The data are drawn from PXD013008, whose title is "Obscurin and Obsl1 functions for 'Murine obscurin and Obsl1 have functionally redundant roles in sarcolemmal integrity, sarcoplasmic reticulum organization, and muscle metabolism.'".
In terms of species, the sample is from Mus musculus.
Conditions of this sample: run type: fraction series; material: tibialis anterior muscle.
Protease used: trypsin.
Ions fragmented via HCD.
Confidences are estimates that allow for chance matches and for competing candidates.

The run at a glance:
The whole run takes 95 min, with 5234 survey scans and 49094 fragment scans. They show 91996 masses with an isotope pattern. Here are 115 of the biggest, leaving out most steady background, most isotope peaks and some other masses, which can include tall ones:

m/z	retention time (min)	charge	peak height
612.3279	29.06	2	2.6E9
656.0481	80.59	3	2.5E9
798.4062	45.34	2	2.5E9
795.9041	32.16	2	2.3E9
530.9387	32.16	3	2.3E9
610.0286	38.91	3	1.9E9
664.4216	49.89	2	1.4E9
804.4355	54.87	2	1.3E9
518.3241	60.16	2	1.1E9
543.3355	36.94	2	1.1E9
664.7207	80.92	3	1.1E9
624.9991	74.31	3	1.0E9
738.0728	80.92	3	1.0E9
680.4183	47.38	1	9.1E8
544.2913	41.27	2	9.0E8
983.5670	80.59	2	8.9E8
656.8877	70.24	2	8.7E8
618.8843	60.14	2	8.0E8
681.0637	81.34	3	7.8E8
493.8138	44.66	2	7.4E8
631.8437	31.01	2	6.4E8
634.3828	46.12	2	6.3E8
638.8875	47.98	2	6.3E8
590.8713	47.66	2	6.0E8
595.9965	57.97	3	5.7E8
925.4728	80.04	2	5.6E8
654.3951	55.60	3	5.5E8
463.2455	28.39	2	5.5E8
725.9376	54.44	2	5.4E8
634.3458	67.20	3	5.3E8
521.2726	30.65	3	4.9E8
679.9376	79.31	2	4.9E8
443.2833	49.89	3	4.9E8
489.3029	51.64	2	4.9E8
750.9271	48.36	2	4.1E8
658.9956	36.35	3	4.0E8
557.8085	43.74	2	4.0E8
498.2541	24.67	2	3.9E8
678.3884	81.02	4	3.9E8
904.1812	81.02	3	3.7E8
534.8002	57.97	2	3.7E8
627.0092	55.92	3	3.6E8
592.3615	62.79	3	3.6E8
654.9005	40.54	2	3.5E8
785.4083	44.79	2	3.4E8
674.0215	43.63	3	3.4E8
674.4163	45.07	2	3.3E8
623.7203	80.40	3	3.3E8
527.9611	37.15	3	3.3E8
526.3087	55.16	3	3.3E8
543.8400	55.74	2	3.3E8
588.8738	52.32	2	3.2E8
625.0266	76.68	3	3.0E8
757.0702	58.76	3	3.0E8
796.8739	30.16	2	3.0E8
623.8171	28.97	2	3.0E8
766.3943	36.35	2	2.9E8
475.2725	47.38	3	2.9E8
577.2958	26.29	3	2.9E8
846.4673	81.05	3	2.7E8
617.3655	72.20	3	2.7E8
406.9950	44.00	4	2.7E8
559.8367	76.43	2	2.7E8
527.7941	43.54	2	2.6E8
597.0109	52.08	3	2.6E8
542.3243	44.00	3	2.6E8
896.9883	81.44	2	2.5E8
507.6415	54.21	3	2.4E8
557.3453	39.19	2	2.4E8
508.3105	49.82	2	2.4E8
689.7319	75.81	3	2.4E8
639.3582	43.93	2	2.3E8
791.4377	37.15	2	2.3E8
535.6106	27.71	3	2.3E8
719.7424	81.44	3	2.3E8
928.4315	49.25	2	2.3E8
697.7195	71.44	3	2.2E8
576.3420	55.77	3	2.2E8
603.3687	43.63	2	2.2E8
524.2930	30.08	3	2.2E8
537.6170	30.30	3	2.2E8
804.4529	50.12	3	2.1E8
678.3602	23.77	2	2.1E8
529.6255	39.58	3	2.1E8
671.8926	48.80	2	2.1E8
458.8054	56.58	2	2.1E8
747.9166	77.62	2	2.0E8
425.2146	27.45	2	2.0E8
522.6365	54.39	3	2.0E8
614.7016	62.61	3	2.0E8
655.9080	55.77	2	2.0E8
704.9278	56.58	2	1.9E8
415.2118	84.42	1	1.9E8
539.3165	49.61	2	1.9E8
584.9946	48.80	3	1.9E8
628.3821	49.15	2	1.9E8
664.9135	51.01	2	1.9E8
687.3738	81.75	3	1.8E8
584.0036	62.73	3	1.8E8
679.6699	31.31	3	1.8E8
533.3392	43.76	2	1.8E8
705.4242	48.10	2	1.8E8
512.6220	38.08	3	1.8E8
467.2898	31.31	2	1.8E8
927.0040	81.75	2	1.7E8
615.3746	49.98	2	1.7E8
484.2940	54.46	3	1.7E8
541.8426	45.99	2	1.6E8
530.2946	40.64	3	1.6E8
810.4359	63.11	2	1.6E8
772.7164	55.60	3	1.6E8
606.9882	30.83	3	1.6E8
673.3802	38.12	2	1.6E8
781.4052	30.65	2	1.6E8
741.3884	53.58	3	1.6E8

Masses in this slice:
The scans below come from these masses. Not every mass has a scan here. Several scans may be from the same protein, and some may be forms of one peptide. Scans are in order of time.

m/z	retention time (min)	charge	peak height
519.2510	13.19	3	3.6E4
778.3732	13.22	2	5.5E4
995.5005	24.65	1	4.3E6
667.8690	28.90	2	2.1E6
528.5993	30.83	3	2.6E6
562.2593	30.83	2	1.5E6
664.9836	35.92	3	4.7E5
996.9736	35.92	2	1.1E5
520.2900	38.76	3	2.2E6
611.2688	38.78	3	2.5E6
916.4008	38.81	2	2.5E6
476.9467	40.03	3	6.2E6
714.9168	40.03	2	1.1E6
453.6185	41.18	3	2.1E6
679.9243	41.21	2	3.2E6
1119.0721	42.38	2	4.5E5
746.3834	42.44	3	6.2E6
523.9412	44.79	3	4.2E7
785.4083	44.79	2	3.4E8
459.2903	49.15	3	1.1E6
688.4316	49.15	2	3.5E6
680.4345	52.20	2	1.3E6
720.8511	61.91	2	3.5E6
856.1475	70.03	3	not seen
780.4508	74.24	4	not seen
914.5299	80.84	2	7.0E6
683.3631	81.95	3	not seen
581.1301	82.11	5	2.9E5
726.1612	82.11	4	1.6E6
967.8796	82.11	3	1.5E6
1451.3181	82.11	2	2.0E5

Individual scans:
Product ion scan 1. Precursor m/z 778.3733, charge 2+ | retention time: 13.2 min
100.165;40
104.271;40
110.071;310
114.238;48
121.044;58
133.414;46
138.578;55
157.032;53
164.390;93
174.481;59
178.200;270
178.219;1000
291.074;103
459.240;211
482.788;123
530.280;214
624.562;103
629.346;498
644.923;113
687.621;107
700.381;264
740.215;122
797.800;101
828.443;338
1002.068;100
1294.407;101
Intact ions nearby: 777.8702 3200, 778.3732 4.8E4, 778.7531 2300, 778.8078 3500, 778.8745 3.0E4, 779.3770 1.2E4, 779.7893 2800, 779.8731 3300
Labelled peaks: 459.240 -> b3; 530.280 -> b4; 629.346 -> b5; 700.381 -> b6; 828.443 -> b7; 110.071 -> imm H
Likeliest peptide: [+229.1629]-GGDAVAQPQEHAM[+15.9949]
Posterior probability: 90%

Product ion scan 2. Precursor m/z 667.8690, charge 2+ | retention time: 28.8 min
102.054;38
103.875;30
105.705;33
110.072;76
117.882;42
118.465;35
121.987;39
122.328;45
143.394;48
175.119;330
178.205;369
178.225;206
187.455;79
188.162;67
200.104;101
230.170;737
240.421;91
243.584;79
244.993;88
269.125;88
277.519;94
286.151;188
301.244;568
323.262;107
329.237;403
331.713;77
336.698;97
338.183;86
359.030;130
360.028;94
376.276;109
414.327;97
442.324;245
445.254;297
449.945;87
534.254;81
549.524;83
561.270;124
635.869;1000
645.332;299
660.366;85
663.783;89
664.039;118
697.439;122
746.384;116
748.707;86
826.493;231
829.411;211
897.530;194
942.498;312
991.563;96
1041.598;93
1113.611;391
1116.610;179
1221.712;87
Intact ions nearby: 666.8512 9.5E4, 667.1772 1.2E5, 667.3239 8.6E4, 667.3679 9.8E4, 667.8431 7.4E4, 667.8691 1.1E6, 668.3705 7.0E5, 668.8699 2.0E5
Labelled peaks: 175.119 -> y1; 445.254 -> y4; 645.332 -> y6; 746.384 -> y7; 329.237 -> b1; 442.324 -> b2; 286.151 -> y2-NH3; 942.498 -> y9-CH4SO; 826.493 -> b6-CH4SO; 897.530 -> b7-CH4SO; 301.244 -> a1; 414.327 -> a2; 635.869 -> parent-CH4SO^2; 102.054 -> imm E; 230.170 -> cleaved tag
Likeliest peptide: [+229.1629]-VLM[+15.9949]TAEAAQR
Posterior probability: 99%

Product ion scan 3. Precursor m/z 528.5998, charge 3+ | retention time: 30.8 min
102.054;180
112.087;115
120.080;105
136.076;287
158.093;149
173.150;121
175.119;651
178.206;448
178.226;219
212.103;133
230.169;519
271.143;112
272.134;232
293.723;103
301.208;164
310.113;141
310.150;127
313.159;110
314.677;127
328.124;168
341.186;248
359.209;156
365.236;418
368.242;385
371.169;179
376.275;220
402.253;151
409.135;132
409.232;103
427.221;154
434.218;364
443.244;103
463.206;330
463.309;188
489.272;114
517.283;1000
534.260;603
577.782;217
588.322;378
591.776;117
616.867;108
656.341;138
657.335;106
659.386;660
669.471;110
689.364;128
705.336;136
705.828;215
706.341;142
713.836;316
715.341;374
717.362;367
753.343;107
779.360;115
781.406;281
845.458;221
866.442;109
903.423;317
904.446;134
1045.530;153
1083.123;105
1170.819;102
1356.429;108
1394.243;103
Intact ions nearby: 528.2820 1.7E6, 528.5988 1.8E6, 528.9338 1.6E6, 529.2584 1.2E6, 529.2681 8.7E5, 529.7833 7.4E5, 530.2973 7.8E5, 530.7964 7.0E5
Labelled peaks: 175.119 -> y1; 489.272 -> y4; 659.386 -> y6; 434.218 -> y8^2; 534.260 -> y10^2; 591.776 -> y11^2; 301.208 -> b1; 402.253 -> b2; 517.283 -> b3; 588.322 -> b4; 717.362 -> b5; 158.093 -> y1-NH3; 272.134 -> y2-NH3; 779.360 -> y7-NH3; 689.364 -> a5; 409.135 -> int. AEAD[+21.9819]; 102.054 -> imm E; 112.087 -> imm R-NH3; 230.169 -> cleaved tag
Likeliest peptide: [+229.1629]-ATDAEADVASLNR, carrying a sodium ion in place of a proton (+21.982 Da) at an undetermined site
Posterior probability: 90%

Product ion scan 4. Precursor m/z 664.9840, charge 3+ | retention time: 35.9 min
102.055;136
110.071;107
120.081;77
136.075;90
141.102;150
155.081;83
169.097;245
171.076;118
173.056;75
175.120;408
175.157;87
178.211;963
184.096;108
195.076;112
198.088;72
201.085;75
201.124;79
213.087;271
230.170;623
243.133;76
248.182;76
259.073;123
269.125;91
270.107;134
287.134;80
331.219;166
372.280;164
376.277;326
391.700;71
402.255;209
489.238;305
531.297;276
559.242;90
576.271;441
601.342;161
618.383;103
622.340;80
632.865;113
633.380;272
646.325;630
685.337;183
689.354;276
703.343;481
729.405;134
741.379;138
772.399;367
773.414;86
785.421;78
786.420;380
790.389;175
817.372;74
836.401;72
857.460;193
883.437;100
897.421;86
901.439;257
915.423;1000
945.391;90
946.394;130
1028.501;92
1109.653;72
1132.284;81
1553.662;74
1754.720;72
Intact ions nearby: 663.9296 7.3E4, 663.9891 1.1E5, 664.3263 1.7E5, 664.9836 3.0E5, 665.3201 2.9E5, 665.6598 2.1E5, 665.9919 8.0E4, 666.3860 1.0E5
Labelled peaks: 175.120 -> y1; 489.238 -> y4; 576.271 -> y5; 689.354 -> y6; 836.401 -> y7; 331.219 -> b1; 402.255 -> b2; 531.297 -> b3; 646.325 -> b4; 703.343 -> b5; 915.423 -> b7; 1028.501 -> b8; 287.134 -> y2-NH3; 559.242 -> y5-NH3; 901.439 -> y8-CH4SO; 685.337 -> b5-H2O; 897.421 -> b7-H2O; 270.107 -> int. DGP; 102.055 -> imm E; 230.170 -> cleaved tag
Likeliest peptide: [+229.1629]-TAEDGPDLEM[+15.9949]LSGQER
Posterior probability: 99%

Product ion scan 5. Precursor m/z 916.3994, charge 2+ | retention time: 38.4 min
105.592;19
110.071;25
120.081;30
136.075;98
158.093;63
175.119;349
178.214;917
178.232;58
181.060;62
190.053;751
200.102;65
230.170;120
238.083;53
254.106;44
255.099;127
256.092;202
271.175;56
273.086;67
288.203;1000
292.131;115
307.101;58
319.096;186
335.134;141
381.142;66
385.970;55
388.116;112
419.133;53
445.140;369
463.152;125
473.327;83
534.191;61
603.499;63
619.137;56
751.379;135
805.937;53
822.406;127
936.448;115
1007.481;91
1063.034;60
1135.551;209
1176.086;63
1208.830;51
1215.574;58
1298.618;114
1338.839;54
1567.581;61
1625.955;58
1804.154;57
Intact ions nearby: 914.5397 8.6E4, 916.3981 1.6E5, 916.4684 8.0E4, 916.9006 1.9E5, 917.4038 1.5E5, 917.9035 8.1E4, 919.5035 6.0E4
Labelled peaks: 175.119 -> y1; 288.203 -> y2; 751.379 -> y7; 822.406 -> y8; 936.448 -> y9; 1007.481 -> y10; 1135.551 -> y12; 1298.618 -> y13; 190.053 -> b1; 319.096 -> b2; 463.152 -> b4; 534.191 -> b5; 158.093 -> y1-NH3; 271.175 -> y2-NH3; 255.099 -> b2-CH4SO; 388.116 -> b3-H2O; 445.140 -> b4-H2O; 200.102 -> int. GAA; 292.131 -> int. GAY; 120.081 -> imm F; 136.075 -> imm Y
Likeliest peptide: [+42.0106]-M[+15.9949]ESGAYGAANAGGSFDLR
Posterior probability: 99%

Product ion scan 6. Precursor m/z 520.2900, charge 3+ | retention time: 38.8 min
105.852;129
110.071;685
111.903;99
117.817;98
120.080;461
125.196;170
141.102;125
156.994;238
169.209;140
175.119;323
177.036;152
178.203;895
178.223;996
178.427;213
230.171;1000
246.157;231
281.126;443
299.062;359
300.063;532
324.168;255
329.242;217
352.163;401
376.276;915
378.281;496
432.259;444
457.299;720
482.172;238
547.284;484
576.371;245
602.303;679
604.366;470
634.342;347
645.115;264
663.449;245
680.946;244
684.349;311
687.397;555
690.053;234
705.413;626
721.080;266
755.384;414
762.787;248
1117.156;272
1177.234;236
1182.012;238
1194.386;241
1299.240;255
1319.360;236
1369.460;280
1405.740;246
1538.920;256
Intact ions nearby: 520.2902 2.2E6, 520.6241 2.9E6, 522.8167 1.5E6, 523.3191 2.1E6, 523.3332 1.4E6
Labelled peaks: 175.119 -> y1; 246.157 -> y2; 432.259 -> y4; 547.284 -> y5; 684.349 -> y6; 755.384 -> y7; 329.242 -> b1; 457.299 -> b3; 604.366 -> b4; 705.413 -> b5; 687.397 -> b5-H2O; 576.371 -> a4; 352.163 -> int. HDV; 110.071 -> imm H; 120.080 -> imm F; 230.171 -> cleaved tag
Likeliest peptide: [+229.1629]-VAGFTVAHDVSAR
Posterior probability: 99%

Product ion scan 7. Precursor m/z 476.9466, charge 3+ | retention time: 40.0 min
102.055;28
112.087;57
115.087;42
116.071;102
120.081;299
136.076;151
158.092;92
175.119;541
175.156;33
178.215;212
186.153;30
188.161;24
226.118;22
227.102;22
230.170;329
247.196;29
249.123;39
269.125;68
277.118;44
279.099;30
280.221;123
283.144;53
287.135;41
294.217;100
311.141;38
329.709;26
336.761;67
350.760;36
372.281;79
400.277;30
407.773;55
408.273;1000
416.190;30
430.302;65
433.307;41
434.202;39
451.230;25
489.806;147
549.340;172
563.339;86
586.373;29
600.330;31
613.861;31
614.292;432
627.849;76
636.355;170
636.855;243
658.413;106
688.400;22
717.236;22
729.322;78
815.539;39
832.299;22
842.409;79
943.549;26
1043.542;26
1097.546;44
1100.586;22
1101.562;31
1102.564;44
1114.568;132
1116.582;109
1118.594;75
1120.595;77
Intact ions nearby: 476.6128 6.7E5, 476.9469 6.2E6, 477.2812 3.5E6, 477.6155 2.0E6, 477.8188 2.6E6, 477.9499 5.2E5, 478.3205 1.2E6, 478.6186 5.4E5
Labelled peaks: 175.119 -> y1; 451.230 -> y3; 226.118 -> y3^2; 614.292 -> y4; 729.322 -> y5; 842.409 -> y6; 294.217 -> b1^2; 350.760 -> b2^2; 815.539 -> b3; 408.273 -> b3^2; 489.806 -> b4^2; 563.339 -> b5^2; 158.092 -> y1-NH3; 287.135 -> y2-NH3; 434.202 -> y3-NH3; 249.123 -> int. FE-CO; 277.118 -> int. FE; 279.099 -> int. DY; 283.144 -> int. YF-CO; 311.141 -> int. YF; 102.055 -> imm E; 112.087 -> imm R-NH3; 120.081 -> imm F; 136.076 -> imm Y; 230.170 -> cleaved tag
Likeliest peptide: [+229.1629]-K[+229.1629]IDYFER
Posterior probability: 99%

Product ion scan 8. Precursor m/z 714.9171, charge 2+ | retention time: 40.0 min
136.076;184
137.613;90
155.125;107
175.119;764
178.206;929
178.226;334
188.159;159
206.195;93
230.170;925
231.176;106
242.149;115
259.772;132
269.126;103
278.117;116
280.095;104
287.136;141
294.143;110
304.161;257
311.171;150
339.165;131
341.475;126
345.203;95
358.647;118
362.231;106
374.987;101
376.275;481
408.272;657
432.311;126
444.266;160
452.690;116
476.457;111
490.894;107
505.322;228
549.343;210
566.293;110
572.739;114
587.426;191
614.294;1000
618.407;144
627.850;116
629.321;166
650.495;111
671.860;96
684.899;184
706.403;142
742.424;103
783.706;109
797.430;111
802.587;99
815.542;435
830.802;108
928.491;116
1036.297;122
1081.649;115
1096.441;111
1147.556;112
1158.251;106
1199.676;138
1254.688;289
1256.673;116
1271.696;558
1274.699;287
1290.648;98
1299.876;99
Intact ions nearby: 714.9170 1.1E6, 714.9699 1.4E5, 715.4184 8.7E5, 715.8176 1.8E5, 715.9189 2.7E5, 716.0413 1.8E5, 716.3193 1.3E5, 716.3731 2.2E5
The same neutral mass as scan 7, in a different charge state and at about the same time. The peaks in common include scan 7's b3, y1 and y4.
Labelled peaks: 175.119 -> y1; 304.161 -> y2; 614.294 -> y4; 587.426 -> b1; 815.542 -> b3; 287.136 -> y2-NH3; 706.403 -> parent-NH3^2; 136.076 -> imm Y; 230.170 -> cleaved tag
Likeliest peptide: [+229.1629]-K[+229.1629]IDYFER
Posterior probability: 80%

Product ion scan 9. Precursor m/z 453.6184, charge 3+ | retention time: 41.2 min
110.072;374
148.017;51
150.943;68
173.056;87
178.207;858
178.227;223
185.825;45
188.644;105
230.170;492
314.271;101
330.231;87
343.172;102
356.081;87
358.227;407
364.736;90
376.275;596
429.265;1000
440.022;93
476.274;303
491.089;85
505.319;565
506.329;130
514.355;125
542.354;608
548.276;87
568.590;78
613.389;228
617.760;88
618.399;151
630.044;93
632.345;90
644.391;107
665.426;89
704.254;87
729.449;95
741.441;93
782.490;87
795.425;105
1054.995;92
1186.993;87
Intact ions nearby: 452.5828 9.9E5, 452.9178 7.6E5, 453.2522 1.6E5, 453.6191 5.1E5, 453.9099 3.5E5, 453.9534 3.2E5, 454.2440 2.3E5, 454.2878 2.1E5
Labelled peaks: 376.275 -> y1; 188.644 -> y1^2; 505.319 -> y2; 618.399 -> y3; 358.227 -> b1; 429.265 -> b2; 542.354 -> b3; 613.389 -> b4; 741.441 -> b5; 729.449 -> y4-NH3; 330.231 -> a1; 514.355 -> a3; 230.170 -> cleaved tag
Likeliest peptide: [+229.1629]-QALAQLEK[+229.1629]
Posterior probability: 99%

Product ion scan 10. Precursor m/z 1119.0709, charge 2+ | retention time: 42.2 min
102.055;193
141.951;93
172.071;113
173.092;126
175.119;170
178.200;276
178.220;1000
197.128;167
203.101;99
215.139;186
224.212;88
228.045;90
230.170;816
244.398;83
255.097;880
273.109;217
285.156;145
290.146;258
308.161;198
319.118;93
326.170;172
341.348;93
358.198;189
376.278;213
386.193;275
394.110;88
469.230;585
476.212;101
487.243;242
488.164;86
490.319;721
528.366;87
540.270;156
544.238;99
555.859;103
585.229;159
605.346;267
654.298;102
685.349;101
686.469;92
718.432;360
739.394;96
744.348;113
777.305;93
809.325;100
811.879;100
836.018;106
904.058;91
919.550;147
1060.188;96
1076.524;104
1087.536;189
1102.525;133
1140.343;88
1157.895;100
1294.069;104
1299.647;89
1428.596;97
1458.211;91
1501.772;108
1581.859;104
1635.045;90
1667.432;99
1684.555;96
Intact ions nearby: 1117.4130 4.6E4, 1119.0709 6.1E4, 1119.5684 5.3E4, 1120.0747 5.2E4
Labelled peaks: 376.278 -> y1; 490.319 -> y2; 605.346 -> y3; 718.432 -> y4; 273.109 -> b2; 386.193 -> b3; 487.243 -> b4; 744.348 -> b7; 255.097 -> b2-H2O; 469.230 -> b4-H2O; 540.270 -> b5-H2O; 358.198 -> a3; 102.055 -> imm E; 230.170 -> cleaved tag
Likeliest peptide: [+42.0106]-TEITAEGNASTTTTVIDNK[+229.1629]
Posterior probability: 90%

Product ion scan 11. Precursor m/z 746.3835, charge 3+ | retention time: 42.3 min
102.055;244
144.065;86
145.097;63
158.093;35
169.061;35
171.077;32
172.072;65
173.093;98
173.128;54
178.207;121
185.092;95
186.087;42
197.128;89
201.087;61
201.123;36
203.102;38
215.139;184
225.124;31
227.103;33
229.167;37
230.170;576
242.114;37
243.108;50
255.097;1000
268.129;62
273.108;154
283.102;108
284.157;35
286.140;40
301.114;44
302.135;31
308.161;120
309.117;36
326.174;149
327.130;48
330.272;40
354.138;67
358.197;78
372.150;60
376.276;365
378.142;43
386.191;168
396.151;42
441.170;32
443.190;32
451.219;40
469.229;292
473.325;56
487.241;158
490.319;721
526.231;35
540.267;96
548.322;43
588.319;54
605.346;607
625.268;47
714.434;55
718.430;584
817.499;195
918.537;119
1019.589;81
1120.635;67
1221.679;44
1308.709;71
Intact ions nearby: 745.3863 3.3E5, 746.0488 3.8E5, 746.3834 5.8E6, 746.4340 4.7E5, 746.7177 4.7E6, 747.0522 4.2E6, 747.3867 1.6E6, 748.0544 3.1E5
Same neutral mass as scan 10, in a different charge state and at about the same time. Shared peaks include that scan's b2, b3, b4, y1, y2, y3 and y4.
Labelled peaks: 376.276 -> y1; 490.319 -> y2; 605.346 -> y3; 718.430 -> y4; 817.499 -> y5; 918.537 -> y6; 1019.589 -> y7; 1120.635 -> y8; 1221.679 -> y9; 1308.709 -> y10; 144.065 -> b1; 273.108 -> b2; 386.191 -> b3; 487.241 -> b4; 588.319 -> y3-NH3; 255.097 -> b2-H2O; 469.229 -> b4-H2O; 540.267 -> b5-H2O; 358.197 -> a3; 145.097 -> int. TA-CO; 158.093 -> int. NA-CO; 172.072 -> int. GN; 173.093 -> int. TA; 173.128 -> int. TV-CO; 185.092 -> int. TT-H2O; 186.087 -> int. NA; 197.128 -> int. IT-H2O; 201.087 -> int. AE; 201.123 -> int. TV; 203.102 -> int. TT; 215.139 -> int. IT; 243.108 -> int. GNA; 283.102 -> int. EGN-H2O; 301.114 -> int. EGN; 302.135 -> int. TAE; 372.150 -> int. AEGN; 102.055 -> imm E; 230.170 -> cleaved tag
Likeliest peptide: [+42.0106]-TEITAEGNASTTTTVIDNK[+229.1629]
Posterior probability: 99%

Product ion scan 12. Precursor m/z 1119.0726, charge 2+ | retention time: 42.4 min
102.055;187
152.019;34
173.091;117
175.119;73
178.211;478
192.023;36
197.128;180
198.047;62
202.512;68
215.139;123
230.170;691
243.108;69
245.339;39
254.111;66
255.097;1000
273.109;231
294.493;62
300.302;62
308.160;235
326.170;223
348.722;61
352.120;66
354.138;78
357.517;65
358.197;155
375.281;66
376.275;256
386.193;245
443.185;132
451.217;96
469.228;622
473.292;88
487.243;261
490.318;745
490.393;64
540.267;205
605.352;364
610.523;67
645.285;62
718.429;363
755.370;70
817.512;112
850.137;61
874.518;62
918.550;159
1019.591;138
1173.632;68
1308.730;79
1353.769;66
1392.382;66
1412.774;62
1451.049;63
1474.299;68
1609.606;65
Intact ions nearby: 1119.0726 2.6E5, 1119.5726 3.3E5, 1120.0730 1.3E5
Same neutral mass as scan 11, at another charge and at about the same time. Recurring here: that scan's y1, y2, y3, y4, y5, y6, y7 and y10.
Labelled peaks: 376.275 -> y1; 490.318 -> y2; 605.352 -> y3; 718.429 -> y4; 817.512 -> y5; 918.550 -> y6; 1019.591 -> y7; 1308.730 -> y10; 273.109 -> b2; 386.193 -> b3; 487.243 -> b4; 473.292 -> y2-NH3; 255.097 -> b2-H2O; 469.228 -> b4-H2O; 540.267 -> b5-H2O; 358.197 -> a3; 173.091 -> int. TA; 197.128 -> int. IT-H2O; 215.139 -> int. IT; 243.108 -> int. GNA; 102.055 -> imm E; 230.170 -> cleaved tag
Likeliest peptide: [+42.0106]-TEITAEGNASTTTTVIDNK[+229.1629]
Posterior probability: 99%

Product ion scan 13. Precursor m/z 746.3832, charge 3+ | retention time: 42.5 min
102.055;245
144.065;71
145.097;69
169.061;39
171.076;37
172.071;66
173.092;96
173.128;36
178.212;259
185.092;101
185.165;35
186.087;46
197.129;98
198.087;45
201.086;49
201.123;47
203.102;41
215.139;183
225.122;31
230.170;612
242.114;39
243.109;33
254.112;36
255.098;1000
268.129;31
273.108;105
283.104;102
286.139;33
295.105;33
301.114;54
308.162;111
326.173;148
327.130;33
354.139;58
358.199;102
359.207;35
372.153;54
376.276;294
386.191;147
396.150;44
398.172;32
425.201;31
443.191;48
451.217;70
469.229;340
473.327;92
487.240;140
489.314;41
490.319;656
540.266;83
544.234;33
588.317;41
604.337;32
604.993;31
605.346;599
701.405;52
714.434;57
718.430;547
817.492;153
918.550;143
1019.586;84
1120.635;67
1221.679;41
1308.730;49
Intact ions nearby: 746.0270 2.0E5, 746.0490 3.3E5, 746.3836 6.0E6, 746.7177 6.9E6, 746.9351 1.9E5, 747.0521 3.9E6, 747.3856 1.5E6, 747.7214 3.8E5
The same neutral mass as scan 10, in a different charge state and at about the same time. Shared peaks include scan 10's b2, b3, b4, y1, y2, y3 and y4.
Labelled peaks: 376.276 -> y1; 490.319 -> y2; 605.346 -> y3; 718.430 -> y4; 817.492 -> y5; 918.550 -> y6; 1019.586 -> y7; 1120.635 -> y8; 1221.679 -> y9; 1308.730 -> y10; 144.065 -> b1; 273.108 -> b2; 386.191 -> b3; 487.240 -> b4; 588.317 -> y3-NH3; 701.405 -> y4-NH3; 255.098 -> b2-H2O; 469.229 -> b4-H2O; 540.266 -> b5-H2O; 358.199 -> a3; 145.097 -> int. TA-CO; 172.071 -> int. GN; 173.092 -> int. TA; 173.128 -> int. TV-CO; 185.092 -> int. TT-H2O; 186.087 -> int. NA; 197.129 -> int. IT-H2O; 201.086 -> int. AE; 201.123 -> int. TV; 203.102 -> int. TT; 215.139 -> int. IT; 243.109 -> int. GNA; 283.104 -> int. EGN-H2O; 301.114 -> int. EGN; 372.153 -> int. AEGN; 102.055 -> imm E; 230.170 -> cleaved tag
Likeliest peptide: [+42.0106]-TEITAEGNASTTTTVIDNK[+229.1629]
Posterior probability: 99%

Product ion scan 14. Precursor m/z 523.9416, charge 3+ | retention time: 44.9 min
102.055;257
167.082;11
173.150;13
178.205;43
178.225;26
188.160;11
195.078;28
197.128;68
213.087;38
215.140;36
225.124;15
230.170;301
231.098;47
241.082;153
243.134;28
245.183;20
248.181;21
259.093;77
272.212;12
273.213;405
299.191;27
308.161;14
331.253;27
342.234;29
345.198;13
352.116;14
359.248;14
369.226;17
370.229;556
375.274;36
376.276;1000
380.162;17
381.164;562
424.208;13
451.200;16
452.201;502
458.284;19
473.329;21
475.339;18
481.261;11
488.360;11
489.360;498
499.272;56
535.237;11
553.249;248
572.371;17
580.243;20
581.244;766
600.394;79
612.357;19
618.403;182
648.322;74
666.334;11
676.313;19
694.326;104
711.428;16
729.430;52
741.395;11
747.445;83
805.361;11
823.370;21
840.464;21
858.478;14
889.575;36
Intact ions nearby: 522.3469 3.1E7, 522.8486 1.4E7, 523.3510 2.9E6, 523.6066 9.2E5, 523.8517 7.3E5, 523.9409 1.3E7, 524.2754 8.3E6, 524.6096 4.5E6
Labelled peaks: 376.276 -> y1; 489.360 -> y2; 245.183 -> y2^2; 618.403 -> y3; 747.445 -> y4; 381.164 -> b1; 452.201 -> b2; 581.244 -> b3; 694.326 -> b4; 823.370 -> b5; 359.248 -> y1-NH3; 600.394 -> y3-H2O; 729.430 -> y4-H2O; 858.478 -> y5-H2O; 676.313 -> b4-H2O; 805.361 -> b5-H2O; 424.208 -> a2; 553.249 -> a3; 666.334 -> a4; 215.140 -> int. EL-CO; 225.124 -> int. EL-H2O; 231.098 -> int. EE-CO; 241.082 -> int. EE-H2O; 243.134 -> int. EL; 259.093 -> int. EE; 102.055 -> imm E; 230.170 -> cleaved tag
Likeliest peptide: [+229.1629]-C[+47.9847]AELEEELK[+229.1629]
Posterior probability: 90%

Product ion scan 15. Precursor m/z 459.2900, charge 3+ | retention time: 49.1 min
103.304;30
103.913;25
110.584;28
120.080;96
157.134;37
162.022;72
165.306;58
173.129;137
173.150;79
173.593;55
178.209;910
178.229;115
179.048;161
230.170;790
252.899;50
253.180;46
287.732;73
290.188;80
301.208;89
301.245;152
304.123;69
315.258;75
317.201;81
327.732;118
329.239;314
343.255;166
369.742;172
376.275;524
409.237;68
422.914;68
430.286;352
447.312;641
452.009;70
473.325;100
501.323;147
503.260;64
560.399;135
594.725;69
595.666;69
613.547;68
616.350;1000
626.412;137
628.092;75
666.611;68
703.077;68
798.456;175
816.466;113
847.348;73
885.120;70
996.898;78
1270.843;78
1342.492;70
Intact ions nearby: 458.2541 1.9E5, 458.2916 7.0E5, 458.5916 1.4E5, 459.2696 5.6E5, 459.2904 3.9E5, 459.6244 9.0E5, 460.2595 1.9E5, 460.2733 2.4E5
Labelled peaks: 376.275 -> y1; 447.312 -> y2; 560.399 -> y3; 329.239 -> b1; 430.286 -> b2; 501.323 -> b3; 616.350 -> b4; 816.466 -> b6; 798.456 -> b6-H2O; 301.245 -> a1; 473.325 -> a3; 230.170 -> cleaved tag
Likeliest peptide: [+229.1629]-VTADISLAK[+229.1629]
Posterior probability: 98%

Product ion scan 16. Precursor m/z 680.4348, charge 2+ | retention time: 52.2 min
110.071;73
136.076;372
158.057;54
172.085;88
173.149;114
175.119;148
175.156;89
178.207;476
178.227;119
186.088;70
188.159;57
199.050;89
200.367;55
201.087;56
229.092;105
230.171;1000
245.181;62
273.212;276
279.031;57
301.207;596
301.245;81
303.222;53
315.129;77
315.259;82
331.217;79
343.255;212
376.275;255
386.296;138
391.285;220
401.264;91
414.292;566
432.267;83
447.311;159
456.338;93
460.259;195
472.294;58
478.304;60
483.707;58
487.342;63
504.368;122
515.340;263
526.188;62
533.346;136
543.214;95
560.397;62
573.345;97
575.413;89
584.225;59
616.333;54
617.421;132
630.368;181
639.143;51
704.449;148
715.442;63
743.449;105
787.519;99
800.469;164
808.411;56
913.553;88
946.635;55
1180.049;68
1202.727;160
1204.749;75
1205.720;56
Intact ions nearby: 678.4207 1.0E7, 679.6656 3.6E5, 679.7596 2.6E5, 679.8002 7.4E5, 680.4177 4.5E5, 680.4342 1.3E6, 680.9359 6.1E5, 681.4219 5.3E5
Labelled peaks: 376.275 -> y1; 447.311 -> y2; 560.397 -> y3; 617.421 -> y4; 787.519 -> y6; 331.217 -> b1; 460.259 -> b2; 573.345 -> b3; 630.368 -> b4; 743.449 -> b5; 800.469 -> b6; 913.553 -> b7; 303.222 -> a1; 432.267 -> a2; 230.171 -> cleaved tag
Likeliest peptide: [+229.1629]-TELGLGIAK[+229.1629]
Posterior probability: 99%

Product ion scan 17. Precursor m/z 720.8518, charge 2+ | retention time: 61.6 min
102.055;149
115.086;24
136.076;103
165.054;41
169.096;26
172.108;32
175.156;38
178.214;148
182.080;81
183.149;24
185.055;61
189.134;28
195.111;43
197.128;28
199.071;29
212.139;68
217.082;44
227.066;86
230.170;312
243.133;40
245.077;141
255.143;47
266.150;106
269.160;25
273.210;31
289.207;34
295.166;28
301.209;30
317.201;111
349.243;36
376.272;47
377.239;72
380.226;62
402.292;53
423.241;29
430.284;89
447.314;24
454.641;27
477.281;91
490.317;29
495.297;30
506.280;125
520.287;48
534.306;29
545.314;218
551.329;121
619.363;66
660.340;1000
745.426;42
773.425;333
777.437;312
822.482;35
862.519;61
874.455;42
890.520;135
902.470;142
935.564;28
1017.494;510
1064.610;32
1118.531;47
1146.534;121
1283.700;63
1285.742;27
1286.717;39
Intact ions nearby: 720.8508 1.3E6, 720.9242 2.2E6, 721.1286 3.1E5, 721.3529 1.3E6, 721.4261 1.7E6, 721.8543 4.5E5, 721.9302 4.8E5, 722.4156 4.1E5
Labelled peaks: 182.080 -> y1; 295.166 -> y2; 317.201 -> b1; 430.284 -> b2; 545.314 -> b3; 660.340 -> b4; 773.425 -> b5; 902.470 -> b6; 1017.494 -> b7; 1146.534 -> b8; 289.207 -> a1; 402.292 -> a2; 745.426 -> a5; 217.082 -> int. ED-CO; 227.066 -> int. ED-H2O; 243.133 -> int. LE; 245.077 -> int. ED; 102.055 -> imm E; 136.076 -> imm Y; 230.170 -> cleaved tag
Likeliest peptide: [+229.1629]-SIDDLEDELY
Posterior probability: 99%

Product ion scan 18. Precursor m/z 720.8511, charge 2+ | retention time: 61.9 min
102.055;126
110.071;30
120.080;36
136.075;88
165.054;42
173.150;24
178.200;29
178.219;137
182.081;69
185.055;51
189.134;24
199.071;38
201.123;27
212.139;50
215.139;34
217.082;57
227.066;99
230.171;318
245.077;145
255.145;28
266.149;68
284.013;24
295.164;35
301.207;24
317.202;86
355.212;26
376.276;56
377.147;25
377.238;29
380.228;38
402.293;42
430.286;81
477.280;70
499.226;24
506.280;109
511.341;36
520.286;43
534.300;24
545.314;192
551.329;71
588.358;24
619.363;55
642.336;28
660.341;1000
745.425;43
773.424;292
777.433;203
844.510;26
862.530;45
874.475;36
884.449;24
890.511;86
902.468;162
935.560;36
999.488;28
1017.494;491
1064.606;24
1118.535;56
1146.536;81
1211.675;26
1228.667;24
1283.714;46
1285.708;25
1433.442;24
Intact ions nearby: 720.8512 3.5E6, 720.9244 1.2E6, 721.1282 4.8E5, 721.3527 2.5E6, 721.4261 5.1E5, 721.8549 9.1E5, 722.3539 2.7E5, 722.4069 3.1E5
Same precursor as scan 17 and at about the same time. Shared peaks include scan 17's b3, b4, b5, b6, b7, b8, y1 and y2.
Labelled peaks: 182.081 -> y1; 295.164 -> y2; 317.202 -> b1; 430.286 -> b2; 545.314 -> b3; 660.341 -> b4; 773.424 -> b5; 902.468 -> b6; 1017.494 -> b7; 1146.536 -> b8; 642.336 -> b4-H2O; 884.449 -> b6-H2O; 999.488 -> b7-H2O; 402.293 -> a2; 745.425 -> a5; 874.475 -> a6; 1118.535 -> a8; 217.082 -> int. ED-CO; 227.066 -> int. ED-H2O; 245.077 -> int. ED; 102.055 -> imm E; 136.075 -> imm Y; 230.171 -> cleaved tag
Likeliest peptide: [+229.1629]-SIDDLEDELY
Posterior probability: 99%

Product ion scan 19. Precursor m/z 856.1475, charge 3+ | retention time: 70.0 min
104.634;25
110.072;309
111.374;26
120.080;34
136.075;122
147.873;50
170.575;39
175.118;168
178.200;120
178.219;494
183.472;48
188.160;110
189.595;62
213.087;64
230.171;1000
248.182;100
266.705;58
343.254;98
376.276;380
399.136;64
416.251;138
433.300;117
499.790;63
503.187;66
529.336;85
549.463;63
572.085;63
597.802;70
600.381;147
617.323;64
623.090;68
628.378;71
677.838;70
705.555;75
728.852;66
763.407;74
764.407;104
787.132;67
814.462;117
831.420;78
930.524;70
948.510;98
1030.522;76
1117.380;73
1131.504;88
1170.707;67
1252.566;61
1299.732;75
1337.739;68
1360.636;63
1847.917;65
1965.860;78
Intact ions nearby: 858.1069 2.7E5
Labelled peaks: 376.276 -> y1; 433.300 -> y2; 416.251 -> b1; 529.336 -> b2; 600.381 -> b3; 814.462 -> b5; 597.802 -> b8^2; 831.420 -> b12^2; 628.378 -> y9-H2O^2; 110.072 -> imm H; 230.171 -> cleaved tag
Likeliest peptide: [+229.1629]-WLAVDHENVRPDM[+15.9949]VLLGK[+229.1629]
Posterior probability: 90%

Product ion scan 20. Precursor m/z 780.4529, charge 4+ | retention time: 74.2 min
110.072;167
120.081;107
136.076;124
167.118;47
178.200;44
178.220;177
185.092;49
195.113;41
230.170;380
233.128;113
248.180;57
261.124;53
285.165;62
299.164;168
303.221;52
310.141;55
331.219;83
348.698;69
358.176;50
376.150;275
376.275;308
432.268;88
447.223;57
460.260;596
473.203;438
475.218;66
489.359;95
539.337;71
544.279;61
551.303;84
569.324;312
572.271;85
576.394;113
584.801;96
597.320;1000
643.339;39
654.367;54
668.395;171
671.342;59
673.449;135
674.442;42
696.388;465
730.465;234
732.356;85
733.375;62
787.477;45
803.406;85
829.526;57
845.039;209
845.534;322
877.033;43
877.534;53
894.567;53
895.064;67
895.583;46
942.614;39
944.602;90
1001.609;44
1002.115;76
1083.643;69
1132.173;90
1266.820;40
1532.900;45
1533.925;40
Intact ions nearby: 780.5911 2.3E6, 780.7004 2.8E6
Labelled peaks: 376.275 -> y1; 489.359 -> y2; 576.394 -> y3; 673.449 -> y4; 730.465 -> y5; 829.526 -> y6; 942.614 -> y7; 877.033 -> y14^2; 331.219 -> b1; 460.260 -> b2; 597.320 -> b3; 299.164 -> b3^2; 696.388 -> b4; 348.698 -> b4^2; 584.801 -> b8^2; 845.039 -> y14-CH4SO^2; 303.221 -> a1; 432.268 -> a2; 569.324 -> a3; 668.395 -> a4; 167.118 -> int. PP-CO; 185.092 -> int. PS; 195.113 -> int. PP; 233.128 -> int. PY-CO; 261.124 -> int. PY; 358.176 -> int. PPY; 376.150 -> int. PYD; 473.203 -> int. PPYD; 475.218 -> int. PYDV; 572.271 -> int. PPYDV; 671.342 -> int. PPYDVV; 110.072 -> imm H; 136.076 -> imm Y; 230.170 -> cleaved tag; 845.534 -> y14-CH4SO^2 13C; 877.534 -> y14^2 13C
Likeliest peptide: [+229.1629]-TEHVPPYDVVPSM[+15.9949]RPIILVGPSLK[+229.1629]
Posterior probability: 99%

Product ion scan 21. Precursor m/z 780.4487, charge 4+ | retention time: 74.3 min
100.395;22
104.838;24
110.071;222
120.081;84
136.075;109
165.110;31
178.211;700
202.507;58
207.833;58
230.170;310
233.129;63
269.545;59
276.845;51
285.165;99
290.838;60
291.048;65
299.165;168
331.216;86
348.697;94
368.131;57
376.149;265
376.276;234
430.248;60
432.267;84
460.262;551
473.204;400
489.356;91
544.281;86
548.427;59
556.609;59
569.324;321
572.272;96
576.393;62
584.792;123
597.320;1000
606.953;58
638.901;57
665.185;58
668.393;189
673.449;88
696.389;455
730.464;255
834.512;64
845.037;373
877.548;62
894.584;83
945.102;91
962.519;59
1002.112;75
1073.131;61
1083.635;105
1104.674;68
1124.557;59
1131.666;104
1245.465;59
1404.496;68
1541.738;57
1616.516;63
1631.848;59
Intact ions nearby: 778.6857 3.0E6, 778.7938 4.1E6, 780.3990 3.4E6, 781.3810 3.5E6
The same precursor as scan 20 and at about the same time. Shared peaks include scan 20's b4, b4^2, b8^2, y1, y2, y3, y4 and y5.
Labelled peaks: 376.276 -> y1; 489.356 -> y2; 576.393 -> y3; 673.449 -> y4; 730.464 -> y5; 331.216 -> b1; 460.262 -> b2; 597.320 -> b3; 299.165 -> b3^2; 696.389 -> b4; 348.697 -> b4^2; 584.792 -> b8^2; 432.267 -> a2; 569.324 -> a3; 668.393 -> a4; 376.149 -> int. PYD; 473.204 -> int. PPYD; 572.272 -> int. PPYDV; 110.071 -> imm H; 136.075 -> imm Y; 230.170 -> cleaved tag
Likeliest peptide: [+229.1629]-TEHVPPYDVVPSM[+15.9949]RPIILVGPSLK[+229.1629]
Posterior probability: 90%

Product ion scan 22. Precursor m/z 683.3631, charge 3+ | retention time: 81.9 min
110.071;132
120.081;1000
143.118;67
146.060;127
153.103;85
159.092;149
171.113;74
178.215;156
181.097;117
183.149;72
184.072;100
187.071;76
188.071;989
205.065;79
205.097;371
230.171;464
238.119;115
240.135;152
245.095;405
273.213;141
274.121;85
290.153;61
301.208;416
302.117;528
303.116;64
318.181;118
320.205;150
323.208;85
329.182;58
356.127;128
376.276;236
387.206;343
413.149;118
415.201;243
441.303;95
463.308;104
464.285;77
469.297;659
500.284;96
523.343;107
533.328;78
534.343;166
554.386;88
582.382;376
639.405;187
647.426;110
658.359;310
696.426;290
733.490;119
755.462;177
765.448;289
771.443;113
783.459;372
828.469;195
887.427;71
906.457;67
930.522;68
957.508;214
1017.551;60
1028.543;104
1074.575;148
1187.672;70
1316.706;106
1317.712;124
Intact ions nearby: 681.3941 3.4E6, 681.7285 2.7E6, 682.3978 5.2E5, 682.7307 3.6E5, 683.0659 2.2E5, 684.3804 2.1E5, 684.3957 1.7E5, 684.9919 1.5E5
Labelled peaks: 205.097 -> y1; 318.181 -> y2; 301.208 -> b1; 469.297 -> b3; 582.382 -> b4; 639.405 -> b5; 696.426 -> b6; 783.459 -> b7; 930.522 -> b8; 1017.551 -> b9; 1074.575 -> b10; 1187.672 -> b11; 1316.706 -> b12; 765.448 -> b7-H2O; 273.213 -> a1; 441.303 -> a3; 554.386 -> a4; 755.462 -> a7; 302.117 -> int. PM[+15.9949]G; 415.201 -> int. PM[+15.9949]GL; 120.081 -> imm F; 159.092 -> imm W; 230.171 -> cleaved tag; 1317.712 -> b12 13C
Likeliest peptide: [+229.1629]-APALGGSFSGLEPM[+15.9949]GLLW
Posterior probability: 90%
Alternatives: [+229.1629]-APALGGSFSGLEP[+15.9949]MGLLW (10%)
Same sequence; the site is what is uncertain.

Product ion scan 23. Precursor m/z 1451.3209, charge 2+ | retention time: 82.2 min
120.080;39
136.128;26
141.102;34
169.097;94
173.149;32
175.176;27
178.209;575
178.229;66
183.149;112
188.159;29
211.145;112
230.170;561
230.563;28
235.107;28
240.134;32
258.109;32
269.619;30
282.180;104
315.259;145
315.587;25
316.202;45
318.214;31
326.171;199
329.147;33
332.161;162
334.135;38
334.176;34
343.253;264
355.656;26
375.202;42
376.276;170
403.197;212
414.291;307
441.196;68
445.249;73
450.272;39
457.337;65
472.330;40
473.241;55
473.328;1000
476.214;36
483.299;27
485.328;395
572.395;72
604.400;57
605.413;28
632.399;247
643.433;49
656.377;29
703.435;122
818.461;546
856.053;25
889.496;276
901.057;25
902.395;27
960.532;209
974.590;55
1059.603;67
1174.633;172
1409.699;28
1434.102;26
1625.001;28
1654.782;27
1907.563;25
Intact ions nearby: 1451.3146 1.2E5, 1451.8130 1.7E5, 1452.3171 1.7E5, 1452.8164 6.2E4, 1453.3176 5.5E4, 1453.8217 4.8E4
Labelled peaks: 376.276 -> y1; 473.328 -> y2; 572.395 -> y3; 643.433 -> y4; 974.590 -> y7; 343.253 -> b1; 414.291 -> b2; 485.328 -> b3; 632.399 -> b4; 703.435 -> b5; 818.461 -> b6; 889.496 -> b7; 960.532 -> b8; 1059.603 -> b9; 1174.633 -> b10; 315.259 -> a1; 457.337 -> a3; 604.400 -> a4; 141.102 -> int. AP-CO; 169.097 -> int. AP; 183.149 -> int. PI-CO; 211.145 -> int. PI; 235.107 -> int. AY; 240.134 -> int. APA; 258.109 -> int. ADA; 282.180 -> int. PLA; 326.171 -> int. DPI; 329.147 -> int. ADAA; 332.161 -> int. PAY; 334.176 -> int. YAV; 403.197 -> int. APAY; 441.196 -> int. DPID; 450.272 -> int. PLAPA; 473.241 -> int. PIDF; 120.080 -> imm F; 230.170 -> cleaved tag
Likeliest peptide: [+229.1629]-IAAFADAAVDPIDFPLAPAYAVPK[+229.1629]
Posterior probability: 90%

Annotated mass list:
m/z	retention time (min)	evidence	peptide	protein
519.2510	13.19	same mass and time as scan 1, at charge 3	[+229.1629]-GGDAVAQPQEHAM[+15.9949]	Cacnb1 (or a close relative)
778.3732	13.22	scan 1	[+229.1629]-GGDAVAQPQEHAM[+15.9949]	Cacnb1 (or a close relative)
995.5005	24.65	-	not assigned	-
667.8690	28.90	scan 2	[+229.1629]-VLM[+15.9949]TAEAAQR	Acat1
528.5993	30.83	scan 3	[+229.1629]-ATDAEADVASLNR, carrying a sodium ion in place of a proton (+21.982 Da) at an undetermined site	Tpm1 (or a close relative)
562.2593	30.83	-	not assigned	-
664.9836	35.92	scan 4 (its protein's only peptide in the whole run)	[+229.1629]-TAEDGPDLEM[+15.9949]LSGQER	Fkbp8 (rests on one peptide)
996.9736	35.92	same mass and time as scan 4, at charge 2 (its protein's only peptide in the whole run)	[+229.1629]-TAEDGPDLEM[+15.9949]LSGQER	Fkbp8 (rests on one peptide)
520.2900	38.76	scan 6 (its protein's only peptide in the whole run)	[+229.1629]-VAGFTVAHDVSAR	Fahd2a (rests on one peptide)
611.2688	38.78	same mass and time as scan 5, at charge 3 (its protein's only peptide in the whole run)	[+42.0106]-M[+15.9949]ESGAYGAANAGGSFDLR	Syngr2 (rests on one peptide)
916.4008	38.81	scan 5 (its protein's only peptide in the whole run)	[+42.0106]-M[+15.9949]ESGAYGAANAGGSFDLR	Syngr2 (rests on one peptide)
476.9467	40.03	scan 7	[+229.1629]-K[+229.1629]IDYFER	Eif3a
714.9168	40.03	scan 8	[+229.1629]-K[+229.1629]IDYFER (uncertain)	Eif3a, if the peptide is right
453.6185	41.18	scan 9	[+229.1629]-QALAQLEK[+229.1629]	Cacnb1 (or a close relative)
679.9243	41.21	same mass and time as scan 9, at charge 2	[+229.1629]-QALAQLEK[+229.1629]	Cacnb1 (or a close relative)
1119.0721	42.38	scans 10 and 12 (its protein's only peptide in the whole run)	[+42.0106]-TEITAEGNASTTTTVIDNK[+229.1629]	Trdn (rests on one peptide)
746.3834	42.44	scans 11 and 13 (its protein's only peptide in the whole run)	[+42.0106]-TEITAEGNASTTTTVIDNK[+229.1629]	Trdn (rests on one peptide)
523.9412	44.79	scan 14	[+229.1629]-C[+47.9847]AELEEELK[+229.1629]	Tpm1
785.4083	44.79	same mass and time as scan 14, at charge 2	[+229.1629]-C[+47.9847]AELEEELK[+229.1629]	Tpm1
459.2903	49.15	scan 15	[+229.1629]-VTADISLAK[+229.1629]	Cacnb1 (or a close relative)
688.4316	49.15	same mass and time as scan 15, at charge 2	[+229.1629]-VTADISLAK[+229.1629]	Cacnb1 (or a close relative)
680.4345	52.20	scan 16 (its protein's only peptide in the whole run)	[+229.1629]-TELGLGIAK[+229.1629]	Smpd2 (rests on one peptide)
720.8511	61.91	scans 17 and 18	[+229.1629]-SIDDLEDELY	Tpm1
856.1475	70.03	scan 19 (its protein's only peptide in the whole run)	[+229.1629]-WLAVDHENVRPDM[+15.9949]VLLGK[+229.1629]	Oat (rests on one peptide)
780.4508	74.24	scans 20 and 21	[+229.1629]-TEHVPPYDVVPSM[+15.9949]RPIILVGPSLK[+229.1629]	Cacnb1 (or a close relative)
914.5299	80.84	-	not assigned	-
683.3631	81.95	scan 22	[+229.1629]-APALGGSFSGLEPM[+15.9949]GLLW (site uncertain)	Acot2
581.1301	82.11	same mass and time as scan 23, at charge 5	[+229.1629]-IAAFADAAVDPIDFPLAPAYAVPK[+229.1629]	Acat1
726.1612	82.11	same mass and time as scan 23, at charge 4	[+229.1629]-IAAFADAAVDPIDFPLAPAYAVPK[+229.1629]	Acat1
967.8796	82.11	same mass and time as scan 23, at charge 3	[+229.1629]-IAAFADAAVDPIDFPLAPAYAVPK[+229.1629]	Acat1
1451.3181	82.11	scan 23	[+229.1629]-IAAFADAAVDPIDFPLAPAYAVPK[+229.1629]	Acat1

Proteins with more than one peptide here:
- Scans 1, 9, 15, 20 and 21: 4 peptides of Isoform 2 of Voltage-dependent L-type calcium channel subunit beta-1 (Cacnb1, Q8R3Z5-2). These scans cover residues 88-95, 262-285, 314-322 and 512-524 of its 677 residues. Each could also come from a close relative.
- Scans 2 and 23: 2 peptides of Acetyl-CoA acetyltransferase, mitochondrial (Acat1, Q8QZT1). These scans cover residues 291-300 and 309-332 of its 424 residues.
- Scans 3, 14, 17 and 18: 3 peptides of Tropomyosin alpha-1 chain (Tpm1, P58771). These scans cover residues 78-90, 190-198 and 252-261 of its 284 residues. 1 of the peptides could also come from a close relative.